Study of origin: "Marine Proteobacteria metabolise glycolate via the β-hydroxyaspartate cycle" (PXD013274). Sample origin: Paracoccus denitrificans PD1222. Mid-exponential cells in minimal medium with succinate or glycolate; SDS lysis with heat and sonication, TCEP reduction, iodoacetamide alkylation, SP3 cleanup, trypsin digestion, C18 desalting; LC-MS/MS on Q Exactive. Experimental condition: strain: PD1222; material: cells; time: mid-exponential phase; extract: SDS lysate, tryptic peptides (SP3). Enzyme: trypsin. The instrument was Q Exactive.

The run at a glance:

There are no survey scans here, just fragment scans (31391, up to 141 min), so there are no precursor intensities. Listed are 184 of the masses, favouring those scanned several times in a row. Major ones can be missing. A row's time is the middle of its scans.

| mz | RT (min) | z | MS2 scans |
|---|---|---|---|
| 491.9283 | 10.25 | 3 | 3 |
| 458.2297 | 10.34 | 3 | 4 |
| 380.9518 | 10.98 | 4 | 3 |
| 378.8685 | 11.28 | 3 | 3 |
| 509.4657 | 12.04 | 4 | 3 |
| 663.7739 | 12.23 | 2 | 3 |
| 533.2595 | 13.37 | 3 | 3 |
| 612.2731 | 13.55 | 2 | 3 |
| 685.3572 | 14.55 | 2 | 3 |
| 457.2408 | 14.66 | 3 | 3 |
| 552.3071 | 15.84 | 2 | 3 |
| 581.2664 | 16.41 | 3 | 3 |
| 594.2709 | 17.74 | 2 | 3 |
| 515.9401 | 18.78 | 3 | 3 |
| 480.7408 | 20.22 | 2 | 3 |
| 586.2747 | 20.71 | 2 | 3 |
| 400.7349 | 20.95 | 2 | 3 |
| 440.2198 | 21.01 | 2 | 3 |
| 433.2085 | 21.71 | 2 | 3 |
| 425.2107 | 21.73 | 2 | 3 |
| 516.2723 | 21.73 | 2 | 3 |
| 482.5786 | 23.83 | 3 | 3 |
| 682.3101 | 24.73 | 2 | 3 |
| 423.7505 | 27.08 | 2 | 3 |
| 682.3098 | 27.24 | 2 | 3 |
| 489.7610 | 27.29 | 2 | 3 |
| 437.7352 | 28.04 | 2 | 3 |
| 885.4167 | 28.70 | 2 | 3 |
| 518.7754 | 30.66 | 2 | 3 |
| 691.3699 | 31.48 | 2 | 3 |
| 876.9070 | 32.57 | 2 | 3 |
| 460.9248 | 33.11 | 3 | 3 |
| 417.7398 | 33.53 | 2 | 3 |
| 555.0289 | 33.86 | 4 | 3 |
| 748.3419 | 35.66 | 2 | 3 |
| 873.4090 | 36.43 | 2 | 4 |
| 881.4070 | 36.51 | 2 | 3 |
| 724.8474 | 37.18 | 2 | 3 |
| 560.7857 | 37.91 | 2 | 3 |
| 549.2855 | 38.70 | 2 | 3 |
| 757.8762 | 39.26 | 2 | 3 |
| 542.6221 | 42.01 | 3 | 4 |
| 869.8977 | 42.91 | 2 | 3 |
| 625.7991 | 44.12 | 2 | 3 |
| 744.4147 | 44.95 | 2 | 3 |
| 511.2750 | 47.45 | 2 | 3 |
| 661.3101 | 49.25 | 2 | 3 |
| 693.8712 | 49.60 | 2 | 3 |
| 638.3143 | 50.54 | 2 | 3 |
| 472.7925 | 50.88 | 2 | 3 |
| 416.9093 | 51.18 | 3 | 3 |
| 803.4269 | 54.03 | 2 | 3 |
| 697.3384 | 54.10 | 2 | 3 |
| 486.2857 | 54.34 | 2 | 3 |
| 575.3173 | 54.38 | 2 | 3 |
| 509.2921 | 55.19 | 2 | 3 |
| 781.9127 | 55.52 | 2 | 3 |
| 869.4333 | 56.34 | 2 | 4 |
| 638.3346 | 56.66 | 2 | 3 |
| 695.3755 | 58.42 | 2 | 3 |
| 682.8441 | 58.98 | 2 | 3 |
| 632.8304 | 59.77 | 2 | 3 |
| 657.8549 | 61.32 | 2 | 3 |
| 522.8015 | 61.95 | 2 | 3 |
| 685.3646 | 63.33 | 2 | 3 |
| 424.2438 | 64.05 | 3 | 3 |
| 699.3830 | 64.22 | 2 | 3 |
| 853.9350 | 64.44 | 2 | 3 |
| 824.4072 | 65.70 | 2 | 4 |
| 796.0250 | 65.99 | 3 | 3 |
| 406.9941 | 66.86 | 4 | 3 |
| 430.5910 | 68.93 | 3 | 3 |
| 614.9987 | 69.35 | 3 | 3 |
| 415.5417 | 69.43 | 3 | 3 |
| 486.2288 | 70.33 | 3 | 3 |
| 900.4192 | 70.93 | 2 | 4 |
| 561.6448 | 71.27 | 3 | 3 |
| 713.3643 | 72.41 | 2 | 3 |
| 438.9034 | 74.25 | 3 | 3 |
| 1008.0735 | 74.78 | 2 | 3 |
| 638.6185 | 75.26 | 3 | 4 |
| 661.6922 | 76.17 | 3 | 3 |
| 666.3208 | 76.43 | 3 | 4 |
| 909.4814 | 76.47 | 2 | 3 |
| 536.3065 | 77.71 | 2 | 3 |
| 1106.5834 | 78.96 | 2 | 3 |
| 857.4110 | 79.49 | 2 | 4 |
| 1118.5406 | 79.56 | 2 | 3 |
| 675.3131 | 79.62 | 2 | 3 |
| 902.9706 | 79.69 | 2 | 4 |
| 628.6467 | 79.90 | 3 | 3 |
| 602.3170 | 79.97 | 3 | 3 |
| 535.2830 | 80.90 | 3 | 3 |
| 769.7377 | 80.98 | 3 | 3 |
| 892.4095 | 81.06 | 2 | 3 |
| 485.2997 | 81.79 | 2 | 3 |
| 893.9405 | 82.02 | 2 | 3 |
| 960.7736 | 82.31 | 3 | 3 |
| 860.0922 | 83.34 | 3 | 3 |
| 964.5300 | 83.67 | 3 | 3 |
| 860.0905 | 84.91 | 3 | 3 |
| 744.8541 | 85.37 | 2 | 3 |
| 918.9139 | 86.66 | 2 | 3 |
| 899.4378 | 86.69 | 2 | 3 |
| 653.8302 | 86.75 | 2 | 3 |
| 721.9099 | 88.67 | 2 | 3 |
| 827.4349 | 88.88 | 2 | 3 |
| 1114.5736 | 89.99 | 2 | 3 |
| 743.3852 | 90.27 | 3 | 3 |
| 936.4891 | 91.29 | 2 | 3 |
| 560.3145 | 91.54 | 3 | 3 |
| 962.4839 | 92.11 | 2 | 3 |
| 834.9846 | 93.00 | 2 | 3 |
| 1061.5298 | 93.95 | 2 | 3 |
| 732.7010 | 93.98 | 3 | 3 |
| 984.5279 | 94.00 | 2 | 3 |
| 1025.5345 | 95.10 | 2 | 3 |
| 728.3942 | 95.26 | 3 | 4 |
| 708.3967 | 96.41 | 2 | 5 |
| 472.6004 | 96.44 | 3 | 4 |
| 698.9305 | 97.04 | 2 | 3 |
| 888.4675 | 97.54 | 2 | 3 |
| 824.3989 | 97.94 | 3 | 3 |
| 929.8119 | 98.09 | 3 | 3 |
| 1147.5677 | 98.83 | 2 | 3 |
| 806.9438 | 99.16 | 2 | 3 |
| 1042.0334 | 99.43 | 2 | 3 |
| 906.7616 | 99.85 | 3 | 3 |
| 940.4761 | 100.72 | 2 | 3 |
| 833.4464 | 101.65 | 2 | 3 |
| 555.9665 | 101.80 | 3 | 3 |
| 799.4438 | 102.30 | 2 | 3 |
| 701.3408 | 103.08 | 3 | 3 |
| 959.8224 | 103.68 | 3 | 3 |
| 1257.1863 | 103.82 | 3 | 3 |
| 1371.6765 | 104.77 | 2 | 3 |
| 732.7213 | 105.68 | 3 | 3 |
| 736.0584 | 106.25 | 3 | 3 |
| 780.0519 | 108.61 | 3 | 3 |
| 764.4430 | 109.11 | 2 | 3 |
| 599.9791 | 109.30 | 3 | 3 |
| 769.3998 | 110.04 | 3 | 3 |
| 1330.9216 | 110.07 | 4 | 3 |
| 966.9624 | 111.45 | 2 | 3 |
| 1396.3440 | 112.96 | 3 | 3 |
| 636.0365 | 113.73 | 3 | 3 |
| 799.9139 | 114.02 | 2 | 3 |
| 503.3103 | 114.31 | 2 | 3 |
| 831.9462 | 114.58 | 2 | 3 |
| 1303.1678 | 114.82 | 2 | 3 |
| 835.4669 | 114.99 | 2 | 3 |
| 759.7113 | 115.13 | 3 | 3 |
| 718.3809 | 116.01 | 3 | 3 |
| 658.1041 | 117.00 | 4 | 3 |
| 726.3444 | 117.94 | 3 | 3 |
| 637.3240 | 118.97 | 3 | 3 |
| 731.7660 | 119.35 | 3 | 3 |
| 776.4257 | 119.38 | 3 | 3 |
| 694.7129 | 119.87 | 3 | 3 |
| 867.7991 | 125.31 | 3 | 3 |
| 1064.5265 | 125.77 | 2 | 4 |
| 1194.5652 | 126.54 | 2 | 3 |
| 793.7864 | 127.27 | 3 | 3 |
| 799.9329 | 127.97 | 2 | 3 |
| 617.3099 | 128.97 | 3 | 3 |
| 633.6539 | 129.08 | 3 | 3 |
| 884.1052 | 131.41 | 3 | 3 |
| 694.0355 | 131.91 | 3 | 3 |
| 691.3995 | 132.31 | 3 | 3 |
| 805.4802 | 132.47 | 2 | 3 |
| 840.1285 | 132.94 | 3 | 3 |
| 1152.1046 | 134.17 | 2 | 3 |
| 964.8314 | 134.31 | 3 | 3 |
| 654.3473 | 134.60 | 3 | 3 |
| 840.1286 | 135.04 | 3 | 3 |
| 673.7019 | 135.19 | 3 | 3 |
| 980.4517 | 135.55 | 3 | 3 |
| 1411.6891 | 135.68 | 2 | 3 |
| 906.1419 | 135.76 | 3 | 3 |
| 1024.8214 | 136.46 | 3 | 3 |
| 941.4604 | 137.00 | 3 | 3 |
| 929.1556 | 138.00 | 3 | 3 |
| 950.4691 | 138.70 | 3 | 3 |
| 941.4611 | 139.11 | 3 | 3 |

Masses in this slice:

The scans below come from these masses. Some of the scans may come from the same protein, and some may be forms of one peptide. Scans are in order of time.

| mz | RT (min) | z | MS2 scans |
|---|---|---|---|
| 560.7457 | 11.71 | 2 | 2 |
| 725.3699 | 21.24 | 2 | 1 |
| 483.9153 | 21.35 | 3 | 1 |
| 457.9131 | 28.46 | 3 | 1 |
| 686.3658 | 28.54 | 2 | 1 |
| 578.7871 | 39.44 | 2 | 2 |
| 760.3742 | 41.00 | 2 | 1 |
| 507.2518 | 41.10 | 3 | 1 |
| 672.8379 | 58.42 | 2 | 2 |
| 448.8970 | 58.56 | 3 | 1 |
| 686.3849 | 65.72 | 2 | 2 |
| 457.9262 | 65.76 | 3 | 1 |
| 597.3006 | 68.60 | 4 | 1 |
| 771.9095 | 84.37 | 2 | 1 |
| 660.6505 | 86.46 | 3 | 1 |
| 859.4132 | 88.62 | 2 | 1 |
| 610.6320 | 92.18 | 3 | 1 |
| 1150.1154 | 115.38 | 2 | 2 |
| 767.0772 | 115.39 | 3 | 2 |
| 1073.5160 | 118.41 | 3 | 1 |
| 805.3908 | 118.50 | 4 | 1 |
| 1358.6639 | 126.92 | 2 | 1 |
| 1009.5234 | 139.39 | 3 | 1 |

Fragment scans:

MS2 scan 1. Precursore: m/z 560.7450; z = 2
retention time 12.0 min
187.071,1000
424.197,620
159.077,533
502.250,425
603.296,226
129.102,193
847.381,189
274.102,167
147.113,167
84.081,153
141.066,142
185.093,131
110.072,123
Best match: GESPM[Oxidation]TPEEK
Match probability: 99%
Peak annotations: {"immonium K-17": 84.081, "y1-18": 129.102, "y1": 147.113, "a2": 159.077, "int. SP": 185.093, "b2": 187.071, "b3": 274.102, "y7^2+": 424.197, "y4": 502.250, "y5": 603.296, "y7": 847.381}

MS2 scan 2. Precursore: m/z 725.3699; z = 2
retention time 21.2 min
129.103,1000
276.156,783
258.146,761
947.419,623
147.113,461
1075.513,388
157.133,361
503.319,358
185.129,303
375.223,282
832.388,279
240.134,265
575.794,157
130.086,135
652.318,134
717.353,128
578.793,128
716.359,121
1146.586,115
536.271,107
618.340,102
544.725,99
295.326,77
Best match: ALDNRFDDKVEK
Match probability: 99%
Peak annotations: {"y1-18": 129.103, "y1-17": 130.086, "y1": 147.113, "a2": 157.133, "b2": 185.129, "y2-18": 258.146, "y2": 276.156, "y3": 375.223, "y4": 503.319, "y9^2+": 575.794, "b10-18^2+": 578.793, "y5": 618.340, "b11^2+": 652.318, "precursor-18^2+": 716.359, "b7": 832.388, "b8": 947.419, "b9": 1075.513}

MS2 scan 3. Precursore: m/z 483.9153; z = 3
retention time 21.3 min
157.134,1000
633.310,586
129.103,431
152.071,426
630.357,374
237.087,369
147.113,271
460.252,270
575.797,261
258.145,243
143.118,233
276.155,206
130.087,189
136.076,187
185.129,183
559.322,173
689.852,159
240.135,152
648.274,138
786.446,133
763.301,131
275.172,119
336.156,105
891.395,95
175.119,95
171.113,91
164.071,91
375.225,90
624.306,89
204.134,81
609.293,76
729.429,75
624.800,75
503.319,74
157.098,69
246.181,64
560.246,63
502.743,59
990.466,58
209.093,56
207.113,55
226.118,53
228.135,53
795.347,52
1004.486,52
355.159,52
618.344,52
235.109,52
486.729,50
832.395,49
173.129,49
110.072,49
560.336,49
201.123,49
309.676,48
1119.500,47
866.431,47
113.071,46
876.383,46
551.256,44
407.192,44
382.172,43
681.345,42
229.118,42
The same neutral mass as scan 2, in a different charge state and at about the same time. The peaks in common include scan 2's b2, b7, y1, y2, y3, y4, y5 and y9^2+.
Best match: ALDNRFDDKVEK
Match probability: 99%
Peak annotations: {"y1-18": 129.103, "y1-17": 130.087, "y1": 147.113, "a2": 157.134, "b2": 185.129, "int. LD-28": 201.123, "int. LD": 229.118, "y2-18": 258.145, "y2": 276.155, "y5^2+": 309.676, "y3": 375.225, "y4": 503.319, "y9^2+": 575.797, "y5": 618.344, "y10-18^2+": 624.306, "y10-17^2+": 624.800, "y10^2+": 633.310, "y11-17^2+": 681.345, "y11^2+": 689.852, "b7": 832.395}

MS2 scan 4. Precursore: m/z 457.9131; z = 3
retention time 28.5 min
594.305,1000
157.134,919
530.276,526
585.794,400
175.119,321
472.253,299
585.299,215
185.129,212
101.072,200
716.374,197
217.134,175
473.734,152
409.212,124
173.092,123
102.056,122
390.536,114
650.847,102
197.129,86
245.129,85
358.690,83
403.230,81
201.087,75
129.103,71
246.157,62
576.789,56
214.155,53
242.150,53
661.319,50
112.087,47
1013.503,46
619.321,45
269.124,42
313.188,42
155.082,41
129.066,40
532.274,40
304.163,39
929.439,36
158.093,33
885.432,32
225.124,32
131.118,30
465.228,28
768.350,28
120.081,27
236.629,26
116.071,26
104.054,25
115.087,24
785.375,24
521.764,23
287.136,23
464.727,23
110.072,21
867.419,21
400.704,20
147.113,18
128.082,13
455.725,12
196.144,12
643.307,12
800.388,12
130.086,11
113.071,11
Best match: ALQIEREEVER
Match probability: 99%
Peak annotations: {"immonium Q": 101.072, "immonium E": 102.056, "immonium R-17": 112.087, "a2": 157.134, "y1-17": 158.093, "y1": 175.119, "b2": 185.129, "int. LQ-28": 214.155, "int. LQ": 242.150, "y2-17": 287.136, "y2": 304.163, "b3": 313.188, "y6-17^2+": 400.704, "y3": 403.230, "y6^2+": 409.212, "y7-18^2+": 464.727, "y7^2+": 473.734, "y8-17^2+": 521.764, "y8^2+": 530.276, "y4": 532.274, "y9-18^2+": 585.299, "y9-17^2+": 585.794, "y9^2+": 594.305, "y5-18": 643.307, "y10^2+": 650.847, "y5": 661.319, "y6-17": 800.388, "y7-17": 929.439}

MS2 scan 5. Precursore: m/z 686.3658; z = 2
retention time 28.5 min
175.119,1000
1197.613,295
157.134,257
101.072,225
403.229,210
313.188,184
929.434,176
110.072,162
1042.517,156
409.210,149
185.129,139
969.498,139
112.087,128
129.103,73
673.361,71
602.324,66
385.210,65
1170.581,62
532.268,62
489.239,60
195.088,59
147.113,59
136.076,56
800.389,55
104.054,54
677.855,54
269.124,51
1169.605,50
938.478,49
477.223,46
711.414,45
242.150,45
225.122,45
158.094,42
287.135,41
The same neutral mass as scan 4, at another charge and at about the same time. Recurring here: scan 4's b2, b3, y1, y3, y4 and y6^2+.
Best match: ALQIEREEVER
Match probability: 99%
Peak annotations: {"immonium Q": 101.072, "immonium R-17": 112.087, "a2": 157.134, "y1-17": 158.094, "y1": 175.119, "b2": 185.129, "int. LQ": 242.150, "y2-17": 287.135, "b3": 313.188, "y3": 403.229, "y6^2+": 409.210, "y4": 532.268, "precursor-17^2+": 677.855, "b6": 711.414, "y6-17": 800.389, "y7-17": 929.434, "b8": 969.498, "y8-17": 1042.517, "y9-18": 1169.605, "y9-17": 1170.581, "b10": 1197.613}

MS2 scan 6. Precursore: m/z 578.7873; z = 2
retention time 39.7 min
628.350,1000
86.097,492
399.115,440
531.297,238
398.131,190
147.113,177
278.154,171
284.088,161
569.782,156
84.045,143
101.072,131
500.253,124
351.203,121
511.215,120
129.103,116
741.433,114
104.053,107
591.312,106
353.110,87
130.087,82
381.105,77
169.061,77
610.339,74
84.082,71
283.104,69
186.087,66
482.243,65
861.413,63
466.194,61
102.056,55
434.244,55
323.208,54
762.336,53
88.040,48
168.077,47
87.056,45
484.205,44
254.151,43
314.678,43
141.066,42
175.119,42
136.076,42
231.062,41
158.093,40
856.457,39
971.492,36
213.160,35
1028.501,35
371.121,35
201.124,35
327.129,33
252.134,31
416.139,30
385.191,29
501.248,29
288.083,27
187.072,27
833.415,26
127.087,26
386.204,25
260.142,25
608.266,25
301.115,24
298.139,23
Best match: QGDDLPPGVMK
Match probability: 99%
Peak annotations: {"immonium Q-17": 84.045, "immonium K-17": 84.082, "immonium L/I": 86.097, "immonium D": 88.040, "a1": 101.072, "immonium M": 104.053, "y1-18": 129.103, "y1-17": 130.087, "y1": 147.113, "a2": 158.093, "b2-18": 168.077, "b2-17": 169.061, "b2": 186.087, "int. DD": 231.062, "int. PPG": 252.134, "int. PGV": 254.151, "y2-18": 260.142, "y2": 278.154, "b3-18": 283.104, "b3-17": 284.088, "int. GDD": 288.083, "b3": 301.115, "y6^2+": 314.678, "int. PPGV": 351.203, "int. PGVM": 385.191, "b4-18": 398.131, "b4-17": 399.115, "b4": 416.139, "y4": 434.244, "int. PPGVM": 482.243, "b5-18": 511.215, "y5": 531.297, "precursor-18^2+": 569.782, "b6-18": 608.266, "y6": 628.350, "y7": 741.433, "b8-18": 762.336, "y8": 856.457, "b9-18": 861.413, "y9": 971.492, "y10": 1028.501}

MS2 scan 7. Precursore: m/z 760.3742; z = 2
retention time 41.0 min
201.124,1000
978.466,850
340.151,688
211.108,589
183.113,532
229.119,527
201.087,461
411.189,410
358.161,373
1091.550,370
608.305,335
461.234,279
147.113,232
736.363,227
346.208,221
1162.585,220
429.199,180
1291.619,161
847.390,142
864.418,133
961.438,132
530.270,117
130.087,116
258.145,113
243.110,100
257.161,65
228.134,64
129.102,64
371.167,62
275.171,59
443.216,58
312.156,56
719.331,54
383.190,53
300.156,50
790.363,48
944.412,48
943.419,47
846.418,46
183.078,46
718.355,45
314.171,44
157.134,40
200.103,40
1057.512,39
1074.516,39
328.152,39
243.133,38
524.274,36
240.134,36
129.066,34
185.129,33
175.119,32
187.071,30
Best match: EVEALNQQFDAQK
Match probability: 99%
Peak annotations: {"y1-18": 129.102, "y1-17": 130.087, "y1": 147.113, "int. AL-28": 157.134, "int. EA-18": 183.078, "int. AL": 185.129, "int. DA": 187.071, "int. AQ": 200.103, "int. EA": 201.087, "a2": 201.124, "b2-18": 211.108, "int. LN": 228.134, "b2": 229.119, "int. NQ": 243.110, "y2-18": 257.161, "y2-17": 258.145, "y2": 275.171, "int. VEA": 300.156, "int. EAL": 314.171, "b3-18": 340.151, "y3": 346.208, "b3": 358.161, "int. NQQ": 371.167, "b4-18": 411.189, "b4": 429.199, "y4": 461.234, "b5-18": 524.274, "y5": 608.305, "y6-18": 718.355, "y6-17": 719.331, "y6": 736.363, "y7-18": 846.418, "y7-17": 847.390, "y7": 864.418, "y8-17": 961.438, "y8": 978.466, "y9-17": 1074.516, "y9": 1091.550, "y10": 1162.585, "y11": 1291.619}

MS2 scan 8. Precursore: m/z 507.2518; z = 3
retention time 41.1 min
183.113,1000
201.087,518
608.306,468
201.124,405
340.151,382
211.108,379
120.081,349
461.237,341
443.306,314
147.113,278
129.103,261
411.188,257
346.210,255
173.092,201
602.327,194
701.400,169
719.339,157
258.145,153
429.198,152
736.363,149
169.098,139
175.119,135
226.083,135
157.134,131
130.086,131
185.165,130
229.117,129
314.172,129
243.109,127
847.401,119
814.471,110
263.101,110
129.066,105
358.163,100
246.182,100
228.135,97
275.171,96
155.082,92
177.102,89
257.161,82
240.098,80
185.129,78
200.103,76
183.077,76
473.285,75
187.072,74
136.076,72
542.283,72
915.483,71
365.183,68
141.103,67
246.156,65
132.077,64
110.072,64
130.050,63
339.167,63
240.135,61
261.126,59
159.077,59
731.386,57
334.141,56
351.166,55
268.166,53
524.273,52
The same neutral mass as scan 7, at another charge and at about the same time. Recurring here: scan 7's b3, b4, y1, y2, y3, y4, y5 and y6.
Best match: EVEALNQQFDAQK
Match probability: 99%
Peak annotations: {"immonium F": 120.081, "y1-18": 129.103, "y1-17": 130.086, "y1": 147.113, "int. AL-28": 157.134, "int. DA-28": 159.077, "int. EA-28": 173.092, "int. EA-18": 183.077, "int. AL": 185.129, "int. DA": 187.072, "int. AQ": 200.103, "int. EA": 201.087, "a2": 201.124, "b2-18": 211.108, "int. LN": 228.135, "b2": 229.117, "int. NQ": 243.109, "y2-18": 257.161, "y2-17": 258.145, "int. FD": 263.101, "y2": 275.171, "int. EAL": 314.172, "int. FDA": 334.141, "b3-18": 340.151, "y3": 346.210, "b3": 358.163, "b4-18": 411.188, "b4": 429.198, "y4": 461.237, "b5-18": 524.273, "b5": 542.283, "y5": 608.306, "y6-17": 719.339, "y6": 736.363, "y7-17": 847.401}

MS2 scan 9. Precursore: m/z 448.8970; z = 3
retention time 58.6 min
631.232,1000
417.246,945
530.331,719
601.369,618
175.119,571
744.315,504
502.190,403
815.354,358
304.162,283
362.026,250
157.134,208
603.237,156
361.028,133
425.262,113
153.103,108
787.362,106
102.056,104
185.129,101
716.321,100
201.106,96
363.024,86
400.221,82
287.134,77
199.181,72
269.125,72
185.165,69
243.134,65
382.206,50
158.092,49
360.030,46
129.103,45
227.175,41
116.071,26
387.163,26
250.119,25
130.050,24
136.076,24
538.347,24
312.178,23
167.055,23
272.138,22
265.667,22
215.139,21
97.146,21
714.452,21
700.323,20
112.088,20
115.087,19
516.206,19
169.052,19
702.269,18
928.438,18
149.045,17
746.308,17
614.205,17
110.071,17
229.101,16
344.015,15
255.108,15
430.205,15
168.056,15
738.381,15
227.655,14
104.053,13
Best match: DRDDELAILER
Match probability: 99%
Peak annotations: {"immonium E": 102.056, "immonium R-17": 112.088, "int. LA-28": 157.134, "y1-17": 158.092, "y1": 175.119, "int. LA": 185.129, "int. IL-28": 199.181, "int. EL-28": 215.139, "int. IL": 227.175, "int. EL": 243.134, "b2-17": 255.108, "y4^2+": 265.667, "b2": 272.138, "y2-17": 287.134, "y2": 304.162, "b3": 387.163, "y3-17": 400.221, "y3": 417.246, "b4": 502.190, "int. RDDE": 516.206, "y4": 530.331, "y5": 601.369, "a5": 603.237, "b5-17": 614.205, "b5": 631.232, "y6": 714.452, "a6": 716.321, "b6": 744.315, "a7": 787.362, "b7": 815.354, "b8": 928.438}

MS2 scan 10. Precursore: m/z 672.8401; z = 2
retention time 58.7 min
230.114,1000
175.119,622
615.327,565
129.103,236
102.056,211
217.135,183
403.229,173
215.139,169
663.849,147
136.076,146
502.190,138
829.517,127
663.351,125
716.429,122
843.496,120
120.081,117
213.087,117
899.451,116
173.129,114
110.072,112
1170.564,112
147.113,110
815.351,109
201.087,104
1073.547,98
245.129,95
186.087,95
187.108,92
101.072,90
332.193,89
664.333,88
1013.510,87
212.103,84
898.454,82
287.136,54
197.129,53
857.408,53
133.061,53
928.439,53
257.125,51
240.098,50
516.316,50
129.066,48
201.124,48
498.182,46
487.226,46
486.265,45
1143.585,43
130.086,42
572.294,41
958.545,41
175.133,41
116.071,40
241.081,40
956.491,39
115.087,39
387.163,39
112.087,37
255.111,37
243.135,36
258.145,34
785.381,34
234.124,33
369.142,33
The same neutral mass as scan 9, at another charge and at about the same time. Shared peaks include that scan's b3, b4, b7, b8 and y1.
Best match: DRDDELAILER
Match probability: 99%
Peak annotations: {"immonium E": 102.056, "immonium R-17": 112.087, "y1": 175.119, "b2-17": 255.111, "y2-17": 287.136, "b3": 387.163, "b4": 502.190, "y10^2+": 615.327, "precursor-17^2+": 664.333, "b7": 815.351, "y7": 843.496, "b8": 928.439, "y9": 1073.547, "b10": 1170.564}

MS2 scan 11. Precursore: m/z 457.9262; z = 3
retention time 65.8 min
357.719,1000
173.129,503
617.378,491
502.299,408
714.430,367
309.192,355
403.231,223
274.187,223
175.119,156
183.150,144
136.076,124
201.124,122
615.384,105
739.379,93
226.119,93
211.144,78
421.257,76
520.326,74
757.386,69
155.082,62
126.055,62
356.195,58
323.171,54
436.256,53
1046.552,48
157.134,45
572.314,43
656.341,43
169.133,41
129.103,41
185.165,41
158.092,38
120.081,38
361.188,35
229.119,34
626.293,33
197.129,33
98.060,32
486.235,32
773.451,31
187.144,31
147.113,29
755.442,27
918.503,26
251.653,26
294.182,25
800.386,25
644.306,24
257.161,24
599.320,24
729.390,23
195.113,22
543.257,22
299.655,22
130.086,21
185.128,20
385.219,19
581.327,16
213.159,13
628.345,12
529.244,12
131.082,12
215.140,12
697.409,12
Best match: LPPGAYGTIVEVR
Match probability: 99%
Peak annotations: {"immonium Y": 136.076, "y1-17": 158.092, "y1": 175.119, "a2": 183.150, "b2": 211.144, "int. PGA": 226.119, "y4^2+": 251.653, "y2-17": 257.161, "y2": 274.187, "int. PPGA": 323.171, "y3-18": 385.219, "y3": 403.231, "b5": 436.256, "int. PPGAY": 486.235, "y4": 502.299, "int. PPGAYG": 543.257, "y11-18^2+": 572.314, "b6": 599.320, "y5": 615.384, "a7": 628.345, "b7": 656.341, "a8": 729.390, "b8-18": 739.379, "y7-18": 755.442, "b8": 757.386, "y7": 773.451, "y8-18": 918.503}
Probable second peptide in the scan: SLPPVVFR, 2+, precursor 457.78. Ions: b2 201.124, y3 421.257, y4 520.326, y5 617.378, y6 714.430

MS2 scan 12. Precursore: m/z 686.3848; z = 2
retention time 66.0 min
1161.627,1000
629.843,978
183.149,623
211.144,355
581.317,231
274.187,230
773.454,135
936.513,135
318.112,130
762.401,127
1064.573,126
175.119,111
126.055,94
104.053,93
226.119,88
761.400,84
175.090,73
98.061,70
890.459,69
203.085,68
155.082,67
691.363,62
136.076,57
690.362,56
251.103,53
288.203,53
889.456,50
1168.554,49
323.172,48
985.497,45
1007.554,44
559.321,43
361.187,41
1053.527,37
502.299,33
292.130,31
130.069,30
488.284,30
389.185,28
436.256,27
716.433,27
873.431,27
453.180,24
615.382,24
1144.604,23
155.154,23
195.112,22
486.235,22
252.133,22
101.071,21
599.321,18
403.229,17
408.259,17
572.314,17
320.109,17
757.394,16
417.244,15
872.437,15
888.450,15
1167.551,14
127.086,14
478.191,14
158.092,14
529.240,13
The same neutral mass as scan 11, in a different charge state and at about the same time. Recurring here: that scan's b6, b8, y1, y2, y3, y4, y5 and y7.
Best match: LPPGAYGTIVEVR
Match probability: 99%
Peak annotations: {"int. PG-28": 127.086, "immonium Y": 136.076, "int. PG": 155.082, "y1-17": 158.092, "y1": 175.119, "a2": 183.149, "int. PP": 195.112, "b2": 211.144, "int. PGA": 226.119, "int. PPG": 252.133, "y2": 274.187, "int. GAY": 292.130, "int. PPGA": 323.172, "int. PGAY": 389.185, "y3": 403.229, "a5": 408.259, "b5": 436.256, "int. PPGAY": 486.235, "y4": 502.299, "y11-18^2+": 572.314, "y11^2+": 581.317, "b6": 599.321, "y5": 615.382, "y12^2+": 629.843, "y6": 716.433, "b8": 757.394, "y7": 773.454, "y8": 936.513, "y9": 1007.554, "y10": 1064.573, "y11-17": 1144.604, "y11": 1161.627}

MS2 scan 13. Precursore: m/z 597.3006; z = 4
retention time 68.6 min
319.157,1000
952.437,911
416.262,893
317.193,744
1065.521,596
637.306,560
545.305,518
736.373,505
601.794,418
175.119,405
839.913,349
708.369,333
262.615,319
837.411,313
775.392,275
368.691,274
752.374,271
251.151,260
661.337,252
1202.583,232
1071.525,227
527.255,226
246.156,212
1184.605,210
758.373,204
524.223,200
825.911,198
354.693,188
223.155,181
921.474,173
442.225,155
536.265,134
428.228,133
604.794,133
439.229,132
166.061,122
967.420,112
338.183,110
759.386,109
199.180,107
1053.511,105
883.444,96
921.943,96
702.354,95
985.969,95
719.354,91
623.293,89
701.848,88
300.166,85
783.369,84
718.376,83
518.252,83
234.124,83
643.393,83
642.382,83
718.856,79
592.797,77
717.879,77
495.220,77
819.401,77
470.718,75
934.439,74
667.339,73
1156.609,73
Best match: IHRDDVFTSIHIDEYEVAAR
Match probability: 99%
Peak annotations: {"y1": 175.119, "a2": 223.155, "y2": 246.156, "b2": 251.151, "y3-17": 300.166, "y3": 317.193, "b5^2+": 319.157, "int. SIH": 338.183, "b6^2+": 368.691, "y4": 416.262, "y11^3+": 439.229, "b7^2+": 442.225, "int. HIDE": 495.220, "int. HRDD": 524.223, "b9-18^2+": 527.255, "b9^2+": 536.265, "y5": 545.305, "y10^2+": 601.794, "b5": 637.306, "b11^2+": 661.337, "y12^2+": 701.848, "y12^2+ 13C": 702.354, "y6": 708.369, "b12^2+": 717.879, "b12^2+ 13C": 718.376, "b6-17": 719.354, "b6": 736.373, "y13^2+": 752.374, "y19^3+": 758.373, "b13^2+": 775.392, "y7-18": 819.401, "y14^2+": 825.911, "y7": 837.411, "b14^2+": 839.913, "b7": 883.444, "y8": 952.437, "b16^2+": 985.969, "b9-18": 1053.511, "y9": 1065.521, "b9": 1071.525, "a10": 1156.609, "b10": 1184.605, "y10": 1202.583}

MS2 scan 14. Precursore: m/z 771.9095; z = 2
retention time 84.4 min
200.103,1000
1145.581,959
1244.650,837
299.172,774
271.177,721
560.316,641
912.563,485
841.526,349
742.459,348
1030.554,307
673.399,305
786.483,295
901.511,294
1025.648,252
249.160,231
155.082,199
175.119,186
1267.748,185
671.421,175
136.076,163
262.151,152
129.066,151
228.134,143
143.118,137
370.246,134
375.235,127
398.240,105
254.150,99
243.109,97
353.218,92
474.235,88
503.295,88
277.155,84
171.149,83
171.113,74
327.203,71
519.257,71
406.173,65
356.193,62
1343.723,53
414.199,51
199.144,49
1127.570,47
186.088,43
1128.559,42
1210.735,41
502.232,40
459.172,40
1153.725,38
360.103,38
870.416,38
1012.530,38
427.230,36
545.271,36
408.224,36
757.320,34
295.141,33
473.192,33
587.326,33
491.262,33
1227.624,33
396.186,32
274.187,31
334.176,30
Best match: AGAVVDEDLLGQLSR
Match probability: 99%
Peak annotations: {"b2": 129.066, "int. AV-28": 143.118, "int. AV": 171.113, "int. VV-28": 171.149, "y1": 175.119, "int. GQ": 186.088, "int. VV": 199.144, "b3": 200.103, "int. GAV": 228.134, "y2": 262.151, "a4": 271.177, "b4": 299.172, "int. GAVV": 327.203, "int. DED": 360.103, "a5": 370.246, "y3": 375.235, "b5": 398.240, "int. VDED": 459.172, "int. DEDL": 473.192, "y4": 503.295, "y5": 560.316, "y6": 673.399, "y7": 786.483, "b9": 870.416, "y8": 901.511, "y9": 1030.554, "y10-18": 1127.570, "y10-17": 1128.559, "y10": 1145.581, "y11-17": 1227.624, "y11": 1244.650, "y12": 1343.723}
Probable second peptide in the scan: LYGGQLAVAGNIIVR, 2+, precursor 772.45. Ions: y2 274.187, b2 277.155, b3 334.176, b5 519.257, y6 671.421, y7 742.459, y8 841.526, y9 912.563, y10 1025.648, y12 1210.735, y13 1267.748

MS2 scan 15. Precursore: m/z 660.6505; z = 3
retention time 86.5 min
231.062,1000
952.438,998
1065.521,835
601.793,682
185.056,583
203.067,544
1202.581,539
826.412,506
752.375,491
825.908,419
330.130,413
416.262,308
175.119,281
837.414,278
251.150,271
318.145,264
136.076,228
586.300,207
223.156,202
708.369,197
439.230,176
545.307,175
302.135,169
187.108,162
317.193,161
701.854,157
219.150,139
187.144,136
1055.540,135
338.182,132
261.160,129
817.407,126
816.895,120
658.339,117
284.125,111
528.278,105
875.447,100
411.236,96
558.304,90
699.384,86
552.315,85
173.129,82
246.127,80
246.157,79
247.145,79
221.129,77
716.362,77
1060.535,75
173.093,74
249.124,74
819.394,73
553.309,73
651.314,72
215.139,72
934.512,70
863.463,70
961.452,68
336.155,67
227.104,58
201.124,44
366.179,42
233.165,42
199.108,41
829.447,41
Compared with scan 13, this peptide measures about 406.24 Da lighter. Shared peaks include scan 13's y7, y8, y9, y10, y10^2+, y12^2+, y13^2+ and y14^2+. Shifted by that mass: that scan's b5 to 231.062 (b2 here), b6 to 330.130 (b3 here).
Best match: DDVFTSIHIDEYEVAAR
Match probability: 99%
Peak annotations: {"immonium Y": 136.076, "int. SI-28": 173.129, "y1": 175.119, "int. SI": 201.124, "a2": 203.067, "int. VF-28": 219.150, "int. FT-28": 221.129, "int. IH-28": 223.156, "b2": 231.062, "y2": 246.157, "int. VF": 247.145, "int. FT": 249.124, "int. IH": 251.150, "a3": 302.135, "y3": 317.193, "int. FTS-18": 318.145, "b3": 330.130, "int. FTS": 336.155, "int. SIH": 338.182, "int. HID": 366.179, "y4": 416.262, "int. TSIH": 439.230, "y5-17": 528.278, "y5": 545.307, "y10^2+": 601.793, "y11^2+": 658.339, "y12^2+": 701.854, "y6": 708.369, "y13^2+": 752.375, "y7-18": 819.394, "y14^2+": 825.908, "y14^2+ 13C": 826.412, "y7": 837.414, "y15^2+": 875.447, "y8": 952.438, "y9": 1065.521, "y10": 1202.581}

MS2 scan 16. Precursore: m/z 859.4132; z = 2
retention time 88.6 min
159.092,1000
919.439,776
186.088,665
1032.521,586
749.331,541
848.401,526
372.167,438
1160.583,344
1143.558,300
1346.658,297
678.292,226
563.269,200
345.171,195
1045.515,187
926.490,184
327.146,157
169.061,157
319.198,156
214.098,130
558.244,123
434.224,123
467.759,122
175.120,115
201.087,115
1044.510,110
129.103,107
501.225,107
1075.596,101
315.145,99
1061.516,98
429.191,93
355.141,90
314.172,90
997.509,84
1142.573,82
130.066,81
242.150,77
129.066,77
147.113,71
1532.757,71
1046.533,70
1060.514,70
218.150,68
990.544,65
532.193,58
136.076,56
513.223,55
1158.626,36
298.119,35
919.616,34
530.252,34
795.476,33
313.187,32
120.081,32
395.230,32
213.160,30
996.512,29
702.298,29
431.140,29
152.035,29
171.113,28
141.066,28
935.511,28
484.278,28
Best match: GQWWQLAVADEDTAK
Match probability: 99%
Peak annotations: {"y1-18": 129.103, "y1": 147.113, "immonium W": 159.092, "b2-17": 169.061, "int. AV": 171.113, "b2": 186.088, "y2": 218.150, "int. QL": 242.150, "int. QLA": 313.187, "int. QW": 315.145, "y3": 319.198, "b3-17": 355.141, "b3": 372.167, "int. ADED": 431.140, "y4": 434.224, "int. QWW": 501.225, "a4": 530.252, "b4": 558.244, "y5": 563.269, "y6": 678.292, "y7": 749.331, "y8": 848.401, "y9": 919.439, "y10": 1032.521, "y11-18": 1142.573, "y11-17": 1143.558, "y11": 1160.583, "y12": 1346.658}

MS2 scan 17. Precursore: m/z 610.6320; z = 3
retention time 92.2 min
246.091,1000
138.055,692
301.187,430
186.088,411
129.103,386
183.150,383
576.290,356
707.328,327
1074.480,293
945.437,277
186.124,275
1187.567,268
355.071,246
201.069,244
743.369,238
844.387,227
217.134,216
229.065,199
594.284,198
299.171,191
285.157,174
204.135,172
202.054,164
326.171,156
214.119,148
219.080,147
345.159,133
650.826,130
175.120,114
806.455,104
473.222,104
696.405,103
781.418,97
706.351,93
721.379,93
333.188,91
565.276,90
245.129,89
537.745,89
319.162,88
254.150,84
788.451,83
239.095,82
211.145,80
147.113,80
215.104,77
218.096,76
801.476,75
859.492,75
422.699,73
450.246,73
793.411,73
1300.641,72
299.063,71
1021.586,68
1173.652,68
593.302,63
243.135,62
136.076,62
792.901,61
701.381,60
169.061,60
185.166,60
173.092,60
Best match: MNVGQILETHMGWASR
Match probability: 99%
Peak annotations: {"y1": 175.120, "int. GQ": 186.088, "int. NV-28": 186.124, "int. NV": 214.119, "a2": 218.096, "b2-17": 229.065, "int. LE": 243.135, "b2": 246.091, "int. VGQ": 285.157, "int. GQI": 299.171, "y3": 333.188, "b3": 345.159, "y7^2+": 422.699, "y8^2+": 473.222, "y9^2+": 537.745, "y5": 576.290, "y10^2+": 594.284, "y11^2+": 650.826, "y12-17^2+": 706.351, "y6": 707.328, "y13^2+": 743.369, "y14^2+": 792.901, "y7": 844.387, "y8": 945.437, "y9": 1074.480, "y10": 1187.567, "y11": 1300.641}

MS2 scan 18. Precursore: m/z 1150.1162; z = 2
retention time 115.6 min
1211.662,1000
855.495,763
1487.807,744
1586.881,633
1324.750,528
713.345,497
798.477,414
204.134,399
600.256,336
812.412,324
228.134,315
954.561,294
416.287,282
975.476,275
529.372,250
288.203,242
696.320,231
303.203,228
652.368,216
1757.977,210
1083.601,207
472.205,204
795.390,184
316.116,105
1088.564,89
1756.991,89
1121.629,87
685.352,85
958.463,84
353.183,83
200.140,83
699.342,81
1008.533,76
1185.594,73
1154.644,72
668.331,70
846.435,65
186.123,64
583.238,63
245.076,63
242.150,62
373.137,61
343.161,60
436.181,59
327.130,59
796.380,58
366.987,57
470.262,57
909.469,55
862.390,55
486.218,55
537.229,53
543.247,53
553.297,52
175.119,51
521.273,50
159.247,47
Best match: NLDEAGIVYIGAEVGPGDILVGK
Match probability: 99%
Peak annotations: {"y2-18": 186.123, "a2": 200.140, "y2": 204.134, "b2": 228.134, "int. AGI": 242.150, "int. DE": 245.076, "y3": 303.203, "int. DEA": 316.116, "int. GPGD": 327.130, "b3": 343.161, "int. DEAG": 373.137, "y4": 416.287, "b4": 472.205, "y5": 529.372, "b5": 543.247, "b6-17": 583.238, "b6": 600.256, "a7": 685.352, "b7-17": 696.320, "b7": 713.345, "b8-17": 795.390, "y8": 798.477, "b8": 812.412, "y9": 855.495, "y10": 954.561, "b9-17": 958.463, "b9": 975.476, "y11": 1083.601, "b10": 1088.564, "y12": 1154.644, "y13": 1211.662, "y14": 1324.750, "y15": 1487.807, "y16": 1586.881, "y18": 1756.991}

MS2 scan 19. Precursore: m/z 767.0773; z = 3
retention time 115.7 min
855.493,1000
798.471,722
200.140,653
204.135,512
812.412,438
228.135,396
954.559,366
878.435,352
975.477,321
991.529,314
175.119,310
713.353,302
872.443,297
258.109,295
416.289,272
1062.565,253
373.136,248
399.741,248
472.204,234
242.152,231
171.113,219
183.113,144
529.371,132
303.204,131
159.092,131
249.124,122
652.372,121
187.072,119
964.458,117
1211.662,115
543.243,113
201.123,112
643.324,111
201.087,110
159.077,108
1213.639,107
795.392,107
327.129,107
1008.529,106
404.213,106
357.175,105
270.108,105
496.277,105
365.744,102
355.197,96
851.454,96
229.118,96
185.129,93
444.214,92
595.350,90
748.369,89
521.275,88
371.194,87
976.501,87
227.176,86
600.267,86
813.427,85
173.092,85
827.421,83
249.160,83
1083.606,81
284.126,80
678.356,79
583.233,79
The same neutral mass as scan 18, at another charge and at about the same time. The peaks in common include scan 18's y3, y4, y5, y8, y9, y10, y11 and y13.
Best match: NLDEAGIVYIGAEVGPGDILVGK
Match probability: 99%
Peak annotations: {"int. GI": 171.113, "int. EA-28": 173.092, "a2": 200.140, "int. EA": 201.087, "int. LD-28": 201.123, "y2": 204.135, "int. IL": 227.176, "b2": 228.135, "int. LD": 229.118, "int. AGI": 242.152, "int. EAG": 258.109, "int. PGD": 270.108, "y3": 303.204, "int. GPGD": 327.129, "int. GAEV": 357.175, "int. EAGI": 371.194, "int. DEAG": 373.136, "y8^2+": 399.741, "y4": 416.289, "b4": 472.204, "int. PGDIL": 496.277, "y5": 529.371, "b5": 543.243, "b6-17": 583.233, "b6": 600.267, "b7": 713.353, "b8-17": 795.392, "y8": 798.471, "b8": 812.412, "y9": 855.493, "y10": 954.559, "b9": 975.477, "y11": 1083.606, "y13": 1211.662}

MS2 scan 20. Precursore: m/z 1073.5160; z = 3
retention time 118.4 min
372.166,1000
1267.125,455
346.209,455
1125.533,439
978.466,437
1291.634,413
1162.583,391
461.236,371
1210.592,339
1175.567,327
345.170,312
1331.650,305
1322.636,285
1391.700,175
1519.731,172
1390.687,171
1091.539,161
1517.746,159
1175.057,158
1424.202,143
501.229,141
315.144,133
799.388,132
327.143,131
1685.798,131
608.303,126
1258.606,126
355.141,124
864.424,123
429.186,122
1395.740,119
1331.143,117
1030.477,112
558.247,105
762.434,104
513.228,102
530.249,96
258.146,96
Against scan 7, the neutral mass is about 1698.79 Da heavier. Shared peaks include scan 7's y3, y4, y5, y7, y8, y9, y10 and y11.
Best match: GQWWQLAVADEDTAKEVEALNQQFDAQK
Match probability: 99%
Peak annotations: {"y2-17": 258.146, "int. QW": 315.144, "y3": 346.209, "b3-17": 355.141, "b3": 372.166, "y4": 461.236, "a4": 530.249, "b4": 558.247, "y5": 608.303, "b6": 799.388, "y7": 864.424, "y8": 978.466, "y9": 1091.539, "y20^2+": 1125.533, "y10": 1162.583, "y21^2+": 1175.057, "y21^2+ 13C": 1175.567, "y22^2+": 1210.592, "y23-17^2+": 1258.606, "y23^2+": 1267.125, "y11": 1291.634, "y24-17^2+": 1322.636, "y24^2+": 1331.143, "y24^2+ 13C": 1331.650, "y12": 1390.687, "y12 13C": 1391.700, "y25^2+": 1424.202, "y13": 1519.731}

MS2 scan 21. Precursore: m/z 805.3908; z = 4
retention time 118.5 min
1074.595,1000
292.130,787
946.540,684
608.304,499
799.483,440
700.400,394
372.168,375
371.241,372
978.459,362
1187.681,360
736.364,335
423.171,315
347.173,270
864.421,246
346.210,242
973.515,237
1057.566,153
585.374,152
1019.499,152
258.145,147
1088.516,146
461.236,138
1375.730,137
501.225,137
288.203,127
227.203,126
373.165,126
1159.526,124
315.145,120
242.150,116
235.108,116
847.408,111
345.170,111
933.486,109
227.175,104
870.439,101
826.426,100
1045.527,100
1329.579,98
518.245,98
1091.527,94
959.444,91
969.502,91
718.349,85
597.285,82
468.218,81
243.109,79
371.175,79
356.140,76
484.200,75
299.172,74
Same neutral mass as scan 20, at another charge and at about the same time. Recurring here: that scan's b3, y3, y4, y5, y7 and y8.
Best match: GQWWQLAVADEDTAKEVEALNQQFDAQK
Match probability: 90%
Peak annotations: {"int. AVA": 242.150, "y2-17": 258.145, "int. ALN": 299.172, "y3": 346.210, "b3": 372.168, "y4": 461.236, "int. QWW": 501.225, "y5": 608.304, "y6-18": 718.349, "y6": 736.364, "y7-17": 847.408, "y7": 864.421, "b7": 870.439, "b8": 969.502, "y8": 978.459}

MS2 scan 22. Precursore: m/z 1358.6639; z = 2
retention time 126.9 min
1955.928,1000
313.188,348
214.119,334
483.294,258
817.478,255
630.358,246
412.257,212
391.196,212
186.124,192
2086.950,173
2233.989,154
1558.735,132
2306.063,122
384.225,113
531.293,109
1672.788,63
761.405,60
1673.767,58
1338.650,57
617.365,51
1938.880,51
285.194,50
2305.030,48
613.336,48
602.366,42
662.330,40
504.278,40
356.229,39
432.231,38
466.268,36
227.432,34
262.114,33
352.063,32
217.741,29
Best match: NVVVAFMPWNGYNYEDSILISER
Match probability: 99%
Peak annotations: {"a2": 186.124, "b2": 214.119, "a3": 285.194, "b3": 313.188, "y3": 391.196, "b4": 412.257, "b5-17": 466.268, "b5": 483.294, "y4": 504.278, "a6": 602.366, "b6-17": 613.336, "y5": 617.365, "b6": 630.358, "b7": 761.405, "y7": 817.478, "y11": 1338.650, "y13": 1558.735, "y14": 1672.788, "y16-17": 1938.880, "y16": 1955.928, "y17": 2086.950, "y18": 2233.989, "y19": 2305.030}

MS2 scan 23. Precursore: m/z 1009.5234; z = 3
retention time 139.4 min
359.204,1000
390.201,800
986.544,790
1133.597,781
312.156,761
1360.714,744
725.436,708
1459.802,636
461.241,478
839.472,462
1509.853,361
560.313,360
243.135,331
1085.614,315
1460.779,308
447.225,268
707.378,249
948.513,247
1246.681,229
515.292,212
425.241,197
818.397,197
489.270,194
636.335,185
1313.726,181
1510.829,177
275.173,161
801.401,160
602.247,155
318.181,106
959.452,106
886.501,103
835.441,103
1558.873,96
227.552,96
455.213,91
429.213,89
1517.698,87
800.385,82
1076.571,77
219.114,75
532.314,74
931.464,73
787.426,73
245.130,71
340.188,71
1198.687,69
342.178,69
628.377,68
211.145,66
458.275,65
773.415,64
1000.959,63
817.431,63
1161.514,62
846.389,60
Best match: VVPIEDM[Oxidation]PFLSDGTPVDLVFNPLGVPSR
Match probability: 90%
Peak annotations: {"int. PVD": 312.156, "int. PIE": 340.188, "y3-17": 342.178, "y3": 359.204, "int. PVDL": 425.241, "int. PIED": 455.213, "y4": 458.275, "y5": 515.292, "int. PIEDM[Oxidation]": 602.247, "y6": 628.377, "y7": 725.436, "b7": 800.385, "y8": 839.472, "y9": 986.544, "y10": 1085.614, "y11": 1198.687, "y12": 1313.726, "y14": 1509.853, "b14": 1517.698}
Probable second peptide in the scan: LEFAVVNLGQLQAFVDAGK, 2+, precursor 1010.05. Ions: b2 243.135, y3 275.173, b3 390.201, b4 461.241, y5 489.270, b5 560.313, y6 636.335, y7 707.378, b7 773.415, b8 886.501, y9 948.513, y10 1076.571, y11 1133.597, y12 1246.681, y13 1360.714

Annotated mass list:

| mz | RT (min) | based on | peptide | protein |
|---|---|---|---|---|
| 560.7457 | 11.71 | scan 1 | GESPM[Oxidation]TPEEK | rpoB |
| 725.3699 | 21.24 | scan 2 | ALDNRFDDKVEK | rpoB |
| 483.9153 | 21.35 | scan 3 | ALDNRFDDKVEK | rpoB |
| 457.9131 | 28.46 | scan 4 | ALQIEREEVER | rpoB |
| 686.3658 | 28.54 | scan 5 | ALQIEREEVER | rpoB |
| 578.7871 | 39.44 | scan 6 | QGDDLPPGVMK | rpoB |
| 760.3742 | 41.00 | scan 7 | EVEALNQQFDAQK | rpoB |
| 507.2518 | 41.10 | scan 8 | EVEALNQQFDAQK | rpoB |
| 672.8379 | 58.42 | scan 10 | DRDDELAILER | rpoB |
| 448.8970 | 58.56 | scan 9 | DRDDELAILER | rpoB |
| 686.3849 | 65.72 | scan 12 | LPPGAYGTIVEVR | rpoB |
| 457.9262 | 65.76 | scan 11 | LPPGAYGTIVEVR | rpoB |
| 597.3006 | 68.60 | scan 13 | IHRDDVFTSIHIDEYEVAAR | rpoB |
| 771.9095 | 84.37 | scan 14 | AGAVVDEDLLGQLSR | rpoB |
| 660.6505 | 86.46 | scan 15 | DDVFTSIHIDEYEVAAR | rpoB |
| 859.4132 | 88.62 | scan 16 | GQWWQLAVADEDTAK | rpoB |
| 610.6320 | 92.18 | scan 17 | MNVGQILETHMGWASR | rpoB |
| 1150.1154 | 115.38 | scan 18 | NLDEAGIVYIGAEVGPGDILVGK | rpoB |
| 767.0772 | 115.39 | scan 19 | NLDEAGIVYIGAEVGPGDILVGK | rpoB |
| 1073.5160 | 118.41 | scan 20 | GQWWQLAVADEDTAKEVEALNQQFDAQK | rpoB |
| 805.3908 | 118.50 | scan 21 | GQWWQLAVADEDTAKEVEALNQQFDAQK | rpoB |
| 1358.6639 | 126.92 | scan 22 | NVVVAFMPWNGYNYEDSILISER | rpoB |
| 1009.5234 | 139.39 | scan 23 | VVPIEDM[Oxidation]PFLSDGTPVDLVFNPLGVPSR | rpoB |

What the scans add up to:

- Scans 1, 2, 3, 4, 5, 6, 7, 8, 9, 10, 11, 12, 13, 14, 15, 16, 17, 18, 19, 20, 21, 22 and 23: 16 peptides of DNA-directed RNA polymerase subunit beta (rpoB, A1B015). These scans cover residues 822-864, 887-909, 914-923, 943-955, 968-978, 982-992, 1016-1058, 1060-1071, 1074-1084 and 1115-1158 of its 1382 residues.